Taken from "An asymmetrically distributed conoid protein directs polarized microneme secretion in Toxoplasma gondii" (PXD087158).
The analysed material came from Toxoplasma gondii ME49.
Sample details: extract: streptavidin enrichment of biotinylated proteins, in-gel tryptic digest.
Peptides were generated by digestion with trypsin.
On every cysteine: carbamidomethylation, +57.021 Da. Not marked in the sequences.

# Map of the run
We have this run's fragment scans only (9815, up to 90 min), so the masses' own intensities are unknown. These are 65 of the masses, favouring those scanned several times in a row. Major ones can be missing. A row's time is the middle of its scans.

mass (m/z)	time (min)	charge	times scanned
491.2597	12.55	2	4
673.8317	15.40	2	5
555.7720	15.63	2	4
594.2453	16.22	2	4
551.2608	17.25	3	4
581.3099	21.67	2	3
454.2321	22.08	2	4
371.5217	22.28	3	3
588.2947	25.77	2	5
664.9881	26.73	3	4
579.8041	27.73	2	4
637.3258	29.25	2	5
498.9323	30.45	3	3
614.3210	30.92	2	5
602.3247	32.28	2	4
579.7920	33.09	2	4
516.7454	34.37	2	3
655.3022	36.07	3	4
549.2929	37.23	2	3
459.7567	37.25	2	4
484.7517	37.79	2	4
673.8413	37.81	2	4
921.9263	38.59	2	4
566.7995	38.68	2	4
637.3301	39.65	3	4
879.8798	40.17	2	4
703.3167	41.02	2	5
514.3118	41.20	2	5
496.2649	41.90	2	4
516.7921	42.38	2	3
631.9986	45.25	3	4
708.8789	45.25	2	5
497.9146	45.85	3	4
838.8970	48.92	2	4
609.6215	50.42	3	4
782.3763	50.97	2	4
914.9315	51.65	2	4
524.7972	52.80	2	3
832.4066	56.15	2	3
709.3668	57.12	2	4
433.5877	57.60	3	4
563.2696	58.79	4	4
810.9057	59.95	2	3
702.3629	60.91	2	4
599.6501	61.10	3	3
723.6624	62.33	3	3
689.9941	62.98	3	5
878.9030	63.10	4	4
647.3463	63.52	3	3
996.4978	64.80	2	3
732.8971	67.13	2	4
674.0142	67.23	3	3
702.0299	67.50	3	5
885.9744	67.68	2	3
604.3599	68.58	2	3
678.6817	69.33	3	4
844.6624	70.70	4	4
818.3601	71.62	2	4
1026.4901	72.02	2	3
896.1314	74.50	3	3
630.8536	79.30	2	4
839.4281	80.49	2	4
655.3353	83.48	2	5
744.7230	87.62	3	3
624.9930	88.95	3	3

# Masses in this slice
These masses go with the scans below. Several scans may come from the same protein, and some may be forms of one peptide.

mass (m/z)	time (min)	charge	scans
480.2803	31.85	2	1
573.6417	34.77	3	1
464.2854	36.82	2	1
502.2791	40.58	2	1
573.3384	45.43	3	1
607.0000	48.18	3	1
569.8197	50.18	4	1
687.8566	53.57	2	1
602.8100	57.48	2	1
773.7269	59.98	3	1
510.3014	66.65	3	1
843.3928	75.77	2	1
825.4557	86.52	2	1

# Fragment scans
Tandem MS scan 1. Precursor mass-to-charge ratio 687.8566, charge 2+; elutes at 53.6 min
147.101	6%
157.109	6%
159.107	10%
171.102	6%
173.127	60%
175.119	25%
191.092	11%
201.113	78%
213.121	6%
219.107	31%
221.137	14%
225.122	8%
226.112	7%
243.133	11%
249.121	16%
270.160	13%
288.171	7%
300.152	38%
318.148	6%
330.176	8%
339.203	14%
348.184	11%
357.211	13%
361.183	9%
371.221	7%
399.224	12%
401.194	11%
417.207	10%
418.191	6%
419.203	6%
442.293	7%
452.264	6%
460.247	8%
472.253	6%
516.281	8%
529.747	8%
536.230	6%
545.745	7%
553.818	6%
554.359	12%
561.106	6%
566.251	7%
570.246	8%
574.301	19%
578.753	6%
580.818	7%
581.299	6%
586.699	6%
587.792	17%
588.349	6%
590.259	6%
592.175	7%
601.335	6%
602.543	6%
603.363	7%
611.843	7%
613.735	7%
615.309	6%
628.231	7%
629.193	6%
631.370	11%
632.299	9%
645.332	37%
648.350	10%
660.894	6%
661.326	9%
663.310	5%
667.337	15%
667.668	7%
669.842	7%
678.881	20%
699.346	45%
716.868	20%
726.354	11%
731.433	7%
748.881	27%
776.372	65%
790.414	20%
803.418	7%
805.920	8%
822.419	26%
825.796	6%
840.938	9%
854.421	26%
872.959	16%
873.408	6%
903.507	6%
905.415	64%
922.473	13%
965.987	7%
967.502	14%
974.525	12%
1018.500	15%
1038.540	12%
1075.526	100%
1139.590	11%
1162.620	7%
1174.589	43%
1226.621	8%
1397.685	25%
Leading candidate: SIVGLEMANVADR (99%)
Protein: ClpB, putative (TGME49_275690, S8FDW1)
Peak identities: [(157.109, "y1-H2O"), (173.127, "a2"), (175.119, "y1"), (339.203, "b4-H2O"), (357.211, "b4"), (361.183, "y3"), (399.224, "internal VGLE"), (460.247, "y4"), (529.747, "y10-NH3 2+"), (574.301, "y5"), (645.332, "y6"), (776.372, "y7"), (905.415, "y8"), (1018.500, "y9"), (1075.526, "y10"), (1174.589, "y11")]

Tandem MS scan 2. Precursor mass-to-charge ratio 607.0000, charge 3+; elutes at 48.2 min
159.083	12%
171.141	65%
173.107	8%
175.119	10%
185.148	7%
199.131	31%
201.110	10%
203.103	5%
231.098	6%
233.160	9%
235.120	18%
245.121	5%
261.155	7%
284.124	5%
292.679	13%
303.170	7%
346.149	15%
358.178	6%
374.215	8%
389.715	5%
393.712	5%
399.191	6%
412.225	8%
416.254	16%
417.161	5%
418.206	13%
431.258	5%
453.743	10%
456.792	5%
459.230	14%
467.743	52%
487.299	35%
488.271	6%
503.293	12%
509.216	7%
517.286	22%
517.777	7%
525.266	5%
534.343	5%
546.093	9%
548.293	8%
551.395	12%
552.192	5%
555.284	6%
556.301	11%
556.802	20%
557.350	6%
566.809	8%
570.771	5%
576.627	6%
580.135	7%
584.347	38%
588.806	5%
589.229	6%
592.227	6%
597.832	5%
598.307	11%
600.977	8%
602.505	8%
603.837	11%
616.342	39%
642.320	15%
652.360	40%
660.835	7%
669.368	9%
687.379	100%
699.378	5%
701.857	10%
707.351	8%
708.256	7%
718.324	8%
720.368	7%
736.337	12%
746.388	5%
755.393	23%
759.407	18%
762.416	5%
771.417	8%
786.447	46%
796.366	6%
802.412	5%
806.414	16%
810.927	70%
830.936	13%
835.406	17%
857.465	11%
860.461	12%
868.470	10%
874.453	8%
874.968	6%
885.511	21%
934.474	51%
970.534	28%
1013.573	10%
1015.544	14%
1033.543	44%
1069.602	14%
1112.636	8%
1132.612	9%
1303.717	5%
Leading candidate: VVGQDHAVQVVAEAIQR (99%)
Protein: ClpB, putative (TGME49_275690, S8FDW1)
Peak identities: [(175.119, "y1"), (459.230, "b9-NH3 2+"), (467.743, "b9 2+"), (487.299, "y4"), (566.809, "b11 2+"), (616.342, "y5"), (652.360, "y12-NH3 2+"), (669.368, "y6-H2O"), (687.379, "y6"), (707.351, "b7"), (786.447, "y7"), (802.412, "y15-NH3 2+"), (806.414, "b8"), (810.927, "y15 2+"), (860.461, "y16 2+"), (885.511, "y8"), (934.474, "b9"), (1013.573, "y9"), (1033.543, "b10"), (1112.636, "y10"), (1132.612, "b11"), (1303.717, "y12-NH3")]

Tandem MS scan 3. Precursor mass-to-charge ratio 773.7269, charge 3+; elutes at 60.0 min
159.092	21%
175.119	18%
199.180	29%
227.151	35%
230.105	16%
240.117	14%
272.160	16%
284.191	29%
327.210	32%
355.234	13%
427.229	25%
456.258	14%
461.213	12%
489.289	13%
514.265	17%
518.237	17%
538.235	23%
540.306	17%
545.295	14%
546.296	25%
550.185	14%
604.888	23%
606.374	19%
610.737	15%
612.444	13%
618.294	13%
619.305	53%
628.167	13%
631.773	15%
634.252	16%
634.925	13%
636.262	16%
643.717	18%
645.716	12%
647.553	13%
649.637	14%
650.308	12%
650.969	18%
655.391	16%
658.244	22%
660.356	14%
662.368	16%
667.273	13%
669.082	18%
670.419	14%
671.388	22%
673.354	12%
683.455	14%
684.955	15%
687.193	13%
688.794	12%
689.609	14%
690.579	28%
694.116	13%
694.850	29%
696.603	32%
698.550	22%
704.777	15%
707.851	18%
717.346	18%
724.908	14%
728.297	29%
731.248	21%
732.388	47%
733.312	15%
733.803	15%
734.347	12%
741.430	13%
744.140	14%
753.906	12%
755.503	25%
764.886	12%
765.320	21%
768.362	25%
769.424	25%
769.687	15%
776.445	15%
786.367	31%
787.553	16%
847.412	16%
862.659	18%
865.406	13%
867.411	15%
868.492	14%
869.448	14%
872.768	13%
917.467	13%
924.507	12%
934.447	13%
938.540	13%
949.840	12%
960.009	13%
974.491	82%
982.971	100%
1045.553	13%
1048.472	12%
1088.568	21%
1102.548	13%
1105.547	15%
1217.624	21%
Leading candidate: LLGAPPGYVGYEQGGQLTDEVR (99%)
Protein: ClpB, putative (TGME49_275690, S8FDW1)
Peak identities: [(175.119, "y1"), (199.180, "a2"), (355.234, "b4"), (514.265, "internal PPGYV"), (619.305, "y5"), (732.388, "y6"), (741.430, "a8"), (769.424, "b8"), (868.492, "b9"), (917.467, "y8"), (934.447, "y17 2+"), (974.491, "y9"), (982.971, "y18 2+"), (1088.568, "b11"), (1102.548, "y10"), (1217.624, "b12")]

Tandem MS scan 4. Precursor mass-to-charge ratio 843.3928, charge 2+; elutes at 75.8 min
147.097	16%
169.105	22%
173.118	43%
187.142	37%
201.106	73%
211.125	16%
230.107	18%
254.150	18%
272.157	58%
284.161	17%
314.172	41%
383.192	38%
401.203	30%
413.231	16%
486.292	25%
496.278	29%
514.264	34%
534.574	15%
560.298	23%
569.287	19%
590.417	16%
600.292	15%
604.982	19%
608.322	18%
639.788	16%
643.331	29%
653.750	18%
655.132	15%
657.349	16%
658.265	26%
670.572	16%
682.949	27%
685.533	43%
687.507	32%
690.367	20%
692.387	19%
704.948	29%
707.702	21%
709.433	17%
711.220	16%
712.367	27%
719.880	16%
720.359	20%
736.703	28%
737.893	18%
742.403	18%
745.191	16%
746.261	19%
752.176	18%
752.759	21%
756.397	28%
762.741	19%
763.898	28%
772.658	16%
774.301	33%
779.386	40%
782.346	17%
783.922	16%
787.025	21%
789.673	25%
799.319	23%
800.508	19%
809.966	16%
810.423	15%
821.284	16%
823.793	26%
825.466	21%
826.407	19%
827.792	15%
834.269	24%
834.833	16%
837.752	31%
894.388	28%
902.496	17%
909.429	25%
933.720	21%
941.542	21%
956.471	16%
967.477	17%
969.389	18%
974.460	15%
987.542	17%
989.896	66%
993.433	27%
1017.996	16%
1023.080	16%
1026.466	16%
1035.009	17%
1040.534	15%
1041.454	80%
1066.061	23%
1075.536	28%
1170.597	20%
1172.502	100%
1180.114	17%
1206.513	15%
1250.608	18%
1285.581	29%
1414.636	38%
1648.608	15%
Leading candidate: SLAELMFDSEDAMVK (90%)
Protein: ClpB, putative (TGME49_275690, S8FDW1)
Peak identities: [(254.150, "b3-H2O"), (272.157, "b3"), (383.192, "b4-H2O"), (401.203, "b4"), (496.278, "b5-H2O"), (894.388, "y8"), (1041.454, "y9"), (1172.502, "y10"), (1285.581, "y11"), (1414.636, "y12")]

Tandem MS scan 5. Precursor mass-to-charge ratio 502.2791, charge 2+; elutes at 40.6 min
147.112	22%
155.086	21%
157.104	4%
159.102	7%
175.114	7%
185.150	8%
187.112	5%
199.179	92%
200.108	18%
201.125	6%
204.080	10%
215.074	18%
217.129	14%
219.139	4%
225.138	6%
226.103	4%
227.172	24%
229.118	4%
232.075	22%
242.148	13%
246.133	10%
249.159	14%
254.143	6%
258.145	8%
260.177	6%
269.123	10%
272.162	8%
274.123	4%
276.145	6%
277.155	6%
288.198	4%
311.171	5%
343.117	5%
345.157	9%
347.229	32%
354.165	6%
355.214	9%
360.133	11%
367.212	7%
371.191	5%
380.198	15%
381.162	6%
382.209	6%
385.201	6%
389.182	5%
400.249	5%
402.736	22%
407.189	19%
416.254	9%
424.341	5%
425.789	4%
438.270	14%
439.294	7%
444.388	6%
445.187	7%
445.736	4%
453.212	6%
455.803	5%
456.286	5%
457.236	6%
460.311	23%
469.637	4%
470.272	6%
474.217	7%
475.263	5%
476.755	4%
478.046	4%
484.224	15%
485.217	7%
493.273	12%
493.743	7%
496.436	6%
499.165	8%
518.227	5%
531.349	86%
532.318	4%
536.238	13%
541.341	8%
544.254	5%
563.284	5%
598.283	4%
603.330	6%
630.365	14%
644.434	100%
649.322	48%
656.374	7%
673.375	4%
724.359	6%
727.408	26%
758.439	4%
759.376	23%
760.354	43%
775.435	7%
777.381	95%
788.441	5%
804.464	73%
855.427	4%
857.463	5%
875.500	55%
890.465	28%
Leading candidate: LLQLEMEK (99%)
Protein: ClpB, putative (TGME49_275690, S8FDW1)
Peak identities: [(147.112, "y1"), (199.179, "a2"), (258.145, "y2-H2O"), (371.191, "internal QLE"), (389.182, "y3-H2O"), (445.736, "y7 2+"), (493.273, "parent-H2O 2+"), (518.227, "y4-H2O"), (536.238, "y4"), (649.322, "y5"), (759.376, "y6-H2O"), (760.354, "y6-NH3"), (777.381, "y6"), (890.465, "y7")]

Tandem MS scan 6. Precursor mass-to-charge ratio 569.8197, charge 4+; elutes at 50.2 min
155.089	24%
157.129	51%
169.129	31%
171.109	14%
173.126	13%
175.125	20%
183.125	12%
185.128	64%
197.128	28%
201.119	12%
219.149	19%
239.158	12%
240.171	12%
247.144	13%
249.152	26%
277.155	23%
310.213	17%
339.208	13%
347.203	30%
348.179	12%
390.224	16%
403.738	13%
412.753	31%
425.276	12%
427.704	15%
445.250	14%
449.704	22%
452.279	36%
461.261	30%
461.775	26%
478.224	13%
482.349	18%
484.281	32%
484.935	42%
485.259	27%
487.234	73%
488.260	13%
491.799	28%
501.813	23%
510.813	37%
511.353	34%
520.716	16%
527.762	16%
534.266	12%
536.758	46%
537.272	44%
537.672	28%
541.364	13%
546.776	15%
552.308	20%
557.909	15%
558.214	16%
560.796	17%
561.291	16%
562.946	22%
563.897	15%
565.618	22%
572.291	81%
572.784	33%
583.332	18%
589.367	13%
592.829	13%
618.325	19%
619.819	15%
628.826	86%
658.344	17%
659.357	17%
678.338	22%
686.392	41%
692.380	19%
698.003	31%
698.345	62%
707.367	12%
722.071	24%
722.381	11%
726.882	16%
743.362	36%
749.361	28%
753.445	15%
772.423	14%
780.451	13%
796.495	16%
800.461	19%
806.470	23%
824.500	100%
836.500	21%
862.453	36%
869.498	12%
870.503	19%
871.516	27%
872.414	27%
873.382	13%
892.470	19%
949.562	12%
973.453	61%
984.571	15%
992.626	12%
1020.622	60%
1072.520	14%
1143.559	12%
Leading candidate: LATLRPTAPVLAVTECVHTAR (99%)
Protein: pyruvate kinase (PYKII, A0A125YUJ7)
Peak identities: [(185.128, "b2"), (310.213, "internal PVL"), (347.203, "y3"), (412.753, "b8 2+"), (427.704, "y7-H2O 2+"), (452.279, "b9-H2O 2+"), (478.224, "y8-H2O 2+"), (487.234, "y8 2+"), (501.813, "b10-H2O 2+"), (510.813, "b10 2+"), (527.762, "y9-H2O 2+"), (536.758, "y9 2+"), (583.332, "y5"), (619.819, "y11-H2O 2+"), (628.826, "y11 2+"), (726.882, "y13 2+"), (743.362, "y6"), (824.500, "b8"), (872.414, "y7"), (973.453, "y8"), (992.626, "a10"), (1020.622, "b10"), (1072.520, "y9"), (1143.559, "y10")]

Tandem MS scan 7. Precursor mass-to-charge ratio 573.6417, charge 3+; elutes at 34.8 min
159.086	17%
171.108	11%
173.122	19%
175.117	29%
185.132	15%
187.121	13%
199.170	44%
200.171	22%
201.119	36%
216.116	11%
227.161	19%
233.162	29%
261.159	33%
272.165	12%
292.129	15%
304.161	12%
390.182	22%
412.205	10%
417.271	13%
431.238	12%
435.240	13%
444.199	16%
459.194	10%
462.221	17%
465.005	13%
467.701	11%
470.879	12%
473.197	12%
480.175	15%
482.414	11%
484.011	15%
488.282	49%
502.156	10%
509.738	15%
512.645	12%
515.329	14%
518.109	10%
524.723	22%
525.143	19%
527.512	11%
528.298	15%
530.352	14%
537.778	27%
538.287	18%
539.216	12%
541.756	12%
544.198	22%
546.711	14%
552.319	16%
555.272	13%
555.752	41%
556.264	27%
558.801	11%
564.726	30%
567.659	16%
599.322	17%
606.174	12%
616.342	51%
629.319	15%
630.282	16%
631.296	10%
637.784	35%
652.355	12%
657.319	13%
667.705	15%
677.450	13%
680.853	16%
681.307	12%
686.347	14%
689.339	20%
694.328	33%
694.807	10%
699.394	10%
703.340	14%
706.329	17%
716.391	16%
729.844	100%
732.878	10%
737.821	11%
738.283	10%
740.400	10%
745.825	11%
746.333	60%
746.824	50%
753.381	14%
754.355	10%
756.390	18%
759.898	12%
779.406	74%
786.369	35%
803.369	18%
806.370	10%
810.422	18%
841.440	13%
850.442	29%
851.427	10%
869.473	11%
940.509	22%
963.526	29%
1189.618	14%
Leading candidate: VTSKNPELAYQALER (99%)
Protein: ClpB, putative (TGME49_275690, S8FDW1)
Peak identities: [(175.117, "y1"), (304.161, "y2"), (435.240, "b8 2+"), (488.282, "y4"), (537.778, "y9-H2O 2+"), (616.342, "y5"), (716.391, "y12 2+"), (756.390, "b7"), (759.898, "y13 2+"), (779.406, "y6"), (810.422, "y14 2+"), (850.442, "y7"), (869.473, "b8"), (940.509, "b9"), (963.526, "y8"), (1189.618, "y10")]

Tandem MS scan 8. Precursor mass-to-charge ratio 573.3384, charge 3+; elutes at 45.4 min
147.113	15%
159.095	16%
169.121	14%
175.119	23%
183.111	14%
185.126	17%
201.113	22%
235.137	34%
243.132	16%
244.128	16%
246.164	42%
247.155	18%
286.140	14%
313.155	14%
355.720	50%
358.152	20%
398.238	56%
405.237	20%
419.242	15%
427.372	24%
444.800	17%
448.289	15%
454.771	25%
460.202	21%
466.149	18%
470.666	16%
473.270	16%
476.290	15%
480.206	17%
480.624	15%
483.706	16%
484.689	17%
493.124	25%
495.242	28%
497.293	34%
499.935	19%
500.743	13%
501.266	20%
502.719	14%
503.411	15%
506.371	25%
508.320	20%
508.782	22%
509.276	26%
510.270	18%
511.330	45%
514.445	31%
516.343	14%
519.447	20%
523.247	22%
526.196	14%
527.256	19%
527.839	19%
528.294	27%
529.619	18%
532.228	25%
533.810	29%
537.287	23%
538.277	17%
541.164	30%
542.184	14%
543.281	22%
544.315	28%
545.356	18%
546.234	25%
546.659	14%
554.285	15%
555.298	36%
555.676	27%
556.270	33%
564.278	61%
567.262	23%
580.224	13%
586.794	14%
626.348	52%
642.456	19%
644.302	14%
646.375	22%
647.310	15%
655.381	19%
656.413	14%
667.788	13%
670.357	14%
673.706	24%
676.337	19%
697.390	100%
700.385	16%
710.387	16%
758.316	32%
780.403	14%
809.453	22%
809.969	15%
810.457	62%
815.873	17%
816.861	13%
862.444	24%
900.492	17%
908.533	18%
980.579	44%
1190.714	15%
Leading candidate: VYKHPIAVLADLPGPK (99%)
Protein: pyruvate kinase (PYKII, A0A125YUJ7)
Peak identities: [(147.113, "y1"), (398.238, "y4"), (405.237, "b7 2+"), (419.242, "internal HPIA"), (454.771, "b8 2+"), (511.330, "y5"), (528.294, "b4"), (626.348, "y6"), (655.381, "y13-H2O 2+"), (697.390, "y7"), (809.969, "y15 2+"), (908.533, "b8"), (980.579, "y10"), (1190.714, "y12")]

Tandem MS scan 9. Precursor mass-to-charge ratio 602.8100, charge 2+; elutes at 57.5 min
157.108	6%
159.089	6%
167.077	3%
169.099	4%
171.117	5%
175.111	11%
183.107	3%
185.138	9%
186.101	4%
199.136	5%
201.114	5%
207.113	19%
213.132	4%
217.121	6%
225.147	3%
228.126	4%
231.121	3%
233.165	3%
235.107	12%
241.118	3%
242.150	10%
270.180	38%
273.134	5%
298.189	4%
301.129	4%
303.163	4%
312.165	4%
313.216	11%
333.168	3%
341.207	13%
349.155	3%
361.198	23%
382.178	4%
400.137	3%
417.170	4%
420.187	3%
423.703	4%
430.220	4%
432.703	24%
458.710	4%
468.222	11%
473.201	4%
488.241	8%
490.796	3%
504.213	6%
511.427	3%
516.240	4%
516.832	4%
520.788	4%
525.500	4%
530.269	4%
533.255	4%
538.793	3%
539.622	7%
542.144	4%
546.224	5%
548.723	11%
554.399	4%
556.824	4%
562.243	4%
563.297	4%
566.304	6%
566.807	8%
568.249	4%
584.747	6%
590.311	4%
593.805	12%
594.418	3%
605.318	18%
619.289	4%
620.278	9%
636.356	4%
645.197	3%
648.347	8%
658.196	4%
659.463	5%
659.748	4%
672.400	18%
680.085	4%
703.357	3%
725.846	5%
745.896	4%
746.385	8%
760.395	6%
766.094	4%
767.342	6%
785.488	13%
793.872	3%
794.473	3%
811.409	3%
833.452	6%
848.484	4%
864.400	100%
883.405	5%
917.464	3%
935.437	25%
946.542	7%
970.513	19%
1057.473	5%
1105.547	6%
Leading candidate: VGIAPFSGDWR (99%)
Protein: 3' exoribonuclease family, domain 1 domain-containing protein (TGME49_231040, S8F2W2)
Peak identities: [(157.108, "y1-H2O"), (159.089, "immonium W"), (242.150, "internal GIA"), (270.180, "b3"), (361.198, "y2"), (432.703, "y7 2+"), (468.222, "y8 2+"), (593.805, "parent-H2O 2+"), (620.278, "y5"), (767.342, "y6"), (864.400, "y7"), (935.437, "y8"), (1105.547, "y10")]

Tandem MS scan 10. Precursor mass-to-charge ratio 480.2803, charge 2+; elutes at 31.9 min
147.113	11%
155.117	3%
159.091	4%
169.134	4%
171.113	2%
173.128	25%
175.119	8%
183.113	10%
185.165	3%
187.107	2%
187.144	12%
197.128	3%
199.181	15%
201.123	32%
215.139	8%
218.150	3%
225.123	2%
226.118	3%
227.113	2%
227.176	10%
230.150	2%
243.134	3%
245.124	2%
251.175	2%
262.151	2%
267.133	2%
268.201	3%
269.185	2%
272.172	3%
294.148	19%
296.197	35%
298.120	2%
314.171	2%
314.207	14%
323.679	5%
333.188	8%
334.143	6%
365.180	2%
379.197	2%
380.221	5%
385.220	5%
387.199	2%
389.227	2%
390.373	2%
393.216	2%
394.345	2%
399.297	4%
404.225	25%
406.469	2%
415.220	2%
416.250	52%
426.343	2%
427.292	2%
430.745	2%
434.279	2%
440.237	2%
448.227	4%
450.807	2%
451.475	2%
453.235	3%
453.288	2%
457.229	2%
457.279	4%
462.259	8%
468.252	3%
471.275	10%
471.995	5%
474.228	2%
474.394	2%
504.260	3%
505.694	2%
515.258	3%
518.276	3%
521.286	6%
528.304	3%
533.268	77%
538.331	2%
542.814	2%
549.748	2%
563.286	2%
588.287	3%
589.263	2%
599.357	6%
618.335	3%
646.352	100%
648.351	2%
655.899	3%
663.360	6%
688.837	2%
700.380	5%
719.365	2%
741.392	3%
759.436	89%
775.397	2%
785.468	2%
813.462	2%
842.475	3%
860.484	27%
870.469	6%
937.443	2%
Leading candidate: VTILEAASR (99%)
Protein: 3' exoribonuclease family, domain 1 domain-containing protein (TGME49_231040, S8F2W2)
Peak identities: [(173.128, "a2"), (175.119, "y1"), (183.113, "b2-H2O"), (187.144, "internal TI-CO"), (197.128, "internal TI-H2O"), (199.181, "internal IL-CO"), (201.123, "b2"), (215.139, "internal TI"), (225.123, "internal LE-H2O"), (227.176, "internal IL"), (243.134, "internal LE"), (245.124, "y2-NH3"), (262.151, "y2"), (296.197, "b3-H2O"), (314.171, "internal LEA"), (314.207, "b3"), (323.679, "y6 2+"), (333.188, "y3"), (380.221, "y7 2+"), (387.199, "y4-NH3"), (399.297, "a4"), (404.225, "y4"), (427.292, "b4"), (430.745, "y8 2+"), (471.275, "parent-H2O 2+"), (515.258, "y5-H2O"), (533.268, "y5"), (646.352, "y6"), (759.436, "y7"), (842.475, "y8-H2O"), (860.484, "y8")]

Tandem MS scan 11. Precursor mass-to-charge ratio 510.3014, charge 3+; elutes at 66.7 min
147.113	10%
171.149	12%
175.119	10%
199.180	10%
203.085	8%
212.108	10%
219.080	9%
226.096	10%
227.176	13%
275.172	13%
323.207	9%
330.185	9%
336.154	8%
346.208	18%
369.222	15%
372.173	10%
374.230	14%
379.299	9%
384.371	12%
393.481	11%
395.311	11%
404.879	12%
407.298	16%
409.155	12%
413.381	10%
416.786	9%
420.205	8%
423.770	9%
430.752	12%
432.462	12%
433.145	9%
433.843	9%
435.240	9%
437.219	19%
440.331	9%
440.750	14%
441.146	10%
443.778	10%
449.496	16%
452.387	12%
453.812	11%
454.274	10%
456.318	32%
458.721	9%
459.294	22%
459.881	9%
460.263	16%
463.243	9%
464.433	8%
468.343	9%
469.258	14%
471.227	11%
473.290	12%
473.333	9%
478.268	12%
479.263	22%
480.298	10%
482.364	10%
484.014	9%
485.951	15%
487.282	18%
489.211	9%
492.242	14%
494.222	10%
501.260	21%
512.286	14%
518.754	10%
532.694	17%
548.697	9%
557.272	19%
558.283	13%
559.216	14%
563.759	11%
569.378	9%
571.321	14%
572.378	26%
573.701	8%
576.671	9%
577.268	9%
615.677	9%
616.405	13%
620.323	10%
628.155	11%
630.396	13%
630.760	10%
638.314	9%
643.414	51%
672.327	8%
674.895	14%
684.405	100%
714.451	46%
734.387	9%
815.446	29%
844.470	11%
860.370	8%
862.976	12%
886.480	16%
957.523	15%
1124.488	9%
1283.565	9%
Leading candidate: RVISLDMAALIAGAK (99%)
Protein: ClpB, putative (TGME49_275690, S8FDW1)
Peak identities: [(147.113, "y1"), (275.172, "y3"), (346.208, "y4"), (459.294, "y5"), (479.263, "b9 2+"), (569.378, "b5"), (572.378, "y6"), (643.414, "y7"), (684.405, "b6"), (714.451, "y8"), (815.446, "b7"), (886.480, "b8"), (957.523, "b9")]

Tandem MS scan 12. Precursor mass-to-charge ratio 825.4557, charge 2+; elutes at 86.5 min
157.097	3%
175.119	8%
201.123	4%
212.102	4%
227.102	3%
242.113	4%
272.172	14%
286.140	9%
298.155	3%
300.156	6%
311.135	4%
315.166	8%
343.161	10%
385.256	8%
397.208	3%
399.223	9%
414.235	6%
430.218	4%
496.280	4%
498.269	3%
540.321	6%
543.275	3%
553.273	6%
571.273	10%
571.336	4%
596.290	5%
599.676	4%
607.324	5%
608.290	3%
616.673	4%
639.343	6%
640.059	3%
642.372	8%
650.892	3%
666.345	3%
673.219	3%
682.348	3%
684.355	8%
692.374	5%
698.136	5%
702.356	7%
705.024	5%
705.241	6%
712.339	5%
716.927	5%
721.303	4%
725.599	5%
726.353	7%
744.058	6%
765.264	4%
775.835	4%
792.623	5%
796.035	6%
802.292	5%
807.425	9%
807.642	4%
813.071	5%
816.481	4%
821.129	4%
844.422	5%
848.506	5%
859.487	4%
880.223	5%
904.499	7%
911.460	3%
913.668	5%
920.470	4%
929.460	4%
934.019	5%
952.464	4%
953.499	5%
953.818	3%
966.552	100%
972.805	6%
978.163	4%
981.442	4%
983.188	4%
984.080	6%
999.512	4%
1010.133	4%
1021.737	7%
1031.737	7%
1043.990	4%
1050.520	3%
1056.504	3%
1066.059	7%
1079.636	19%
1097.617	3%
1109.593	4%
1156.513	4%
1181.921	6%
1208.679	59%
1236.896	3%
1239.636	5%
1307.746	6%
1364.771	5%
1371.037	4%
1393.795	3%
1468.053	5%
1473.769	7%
Leading candidate: GDLGVELPNIAWLPR (99%)
Protein: pyruvate kinase (PYKII, A0A125YUJ7)
Peak identities: [(157.097, "internal GV"), (175.119, "y1"), (212.102, "internal PN"), (272.172, "y2"), (286.140, "b3"), (315.166, "a4"), (343.161, "b4"), (385.256, "y3"), (399.223, "internal LGVE"), (540.321, "y9 2+"), (543.275, "a6"), (571.273, "b6"), (571.336, "y4"), (642.372, "y5"), (666.345, "b7-H2O"), (684.355, "b7"), (966.552, "y8"), (1079.636, "y9"), (1208.679, "y10"), (1307.746, "y11"), (1364.771, "y12")]

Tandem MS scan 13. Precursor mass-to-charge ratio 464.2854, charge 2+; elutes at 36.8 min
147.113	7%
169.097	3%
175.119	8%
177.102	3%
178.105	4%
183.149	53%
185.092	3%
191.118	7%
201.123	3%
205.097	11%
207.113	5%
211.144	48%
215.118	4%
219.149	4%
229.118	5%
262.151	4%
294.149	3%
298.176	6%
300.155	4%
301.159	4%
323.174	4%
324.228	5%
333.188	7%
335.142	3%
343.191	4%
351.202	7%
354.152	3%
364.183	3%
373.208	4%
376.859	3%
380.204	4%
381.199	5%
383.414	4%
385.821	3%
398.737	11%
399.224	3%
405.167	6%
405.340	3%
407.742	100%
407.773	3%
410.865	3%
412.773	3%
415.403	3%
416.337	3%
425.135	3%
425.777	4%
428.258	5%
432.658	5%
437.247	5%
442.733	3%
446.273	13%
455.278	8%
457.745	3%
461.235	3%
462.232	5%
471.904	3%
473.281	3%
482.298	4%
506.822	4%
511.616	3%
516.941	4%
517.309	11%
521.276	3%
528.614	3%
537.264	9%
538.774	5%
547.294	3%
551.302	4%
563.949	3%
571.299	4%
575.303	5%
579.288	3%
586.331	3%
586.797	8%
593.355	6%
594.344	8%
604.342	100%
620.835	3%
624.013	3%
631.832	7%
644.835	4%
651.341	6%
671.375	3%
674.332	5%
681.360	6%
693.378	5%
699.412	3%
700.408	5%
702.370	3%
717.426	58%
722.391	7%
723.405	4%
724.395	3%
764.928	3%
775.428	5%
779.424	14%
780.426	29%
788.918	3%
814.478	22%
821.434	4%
Leading candidate: LPISALSAR (99%)
Protein: pyruvate kinase (PYKII, A0A125YUJ7)
Peak identities: [(175.119, "y1"), (183.149, "a2"), (201.123, "internal IS"), (211.144, "b2"), (298.176, "internal PIS"), (324.228, "b3"), (333.188, "y3"), (398.737, "y8-H2O 2+"), (407.742, "y8 2+"), (428.258, "y4-H2O"), (446.273, "y4"), (455.278, "parent-H2O 2+"), (482.298, "b5"), (517.309, "y5"), (586.331, "y6-H2O"), (604.342, "y6"), (699.412, "y7-H2O"), (717.426, "y7"), (814.478, "y8")]

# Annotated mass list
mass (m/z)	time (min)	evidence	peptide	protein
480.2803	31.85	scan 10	VTILEAASR	3' exoribonuclease family, domain 1 domain-containing protein (S8F2W2)
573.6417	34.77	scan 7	VTSKNPELAYQALER	ClpB, putative (S8FDW1)
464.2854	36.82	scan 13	LPISALSAR	PYKII
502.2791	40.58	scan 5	LLQLEMEK	ClpB, putative (S8FDW1)
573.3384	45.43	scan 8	VYKHPIAVLADLPGPK	PYKII
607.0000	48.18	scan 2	VVGQDHAVQVVAEAIQR	ClpB, putative (S8FDW1)
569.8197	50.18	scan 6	LATLRPTAPVLAVTECVHTAR	PYKII
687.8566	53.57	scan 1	SIVGLEMANVADR	ClpB, putative (S8FDW1)
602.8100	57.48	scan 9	VGIAPFSGDWR	3' exoribonuclease family, domain 1 domain-containing protein (S8F2W2)
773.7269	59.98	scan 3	LLGAPPGYVGYEQGGQLTDEVR	ClpB, putative (S8FDW1)
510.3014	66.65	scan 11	RVISLDMAALIAGAK	ClpB, putative (S8FDW1)
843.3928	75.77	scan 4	SLAELMFDSEDAMVK	ClpB, putative (S8FDW1)
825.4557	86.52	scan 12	GDLGVELPNIAWLPR	PYKII

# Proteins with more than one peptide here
- Scans 1, 2, 3, 4, 5, 7 and 11: 7 peptides of ClpB, putative (TGME49_275690, S8FDW1). These scans cover residues 296-310, 383-397, 568-575, 728-744, 775-789, 804-825 and 932-944 of its 1022 residues.
- Scans 6, 8, 12 and 13: 4 peptides of pyruvate kinase (PYKII, A0A125YUJ7). These scans cover residues 401-416, 536-544, 649-663 and 875-895 of its 987 residues.
- Scans 9 and 10: 2 peptides of 3' exoribonuclease family, domain 1 domain-containing protein (TGME49_231040, S8F2W2). These scans cover residues 165-175 and 323-331 of its 341 residues.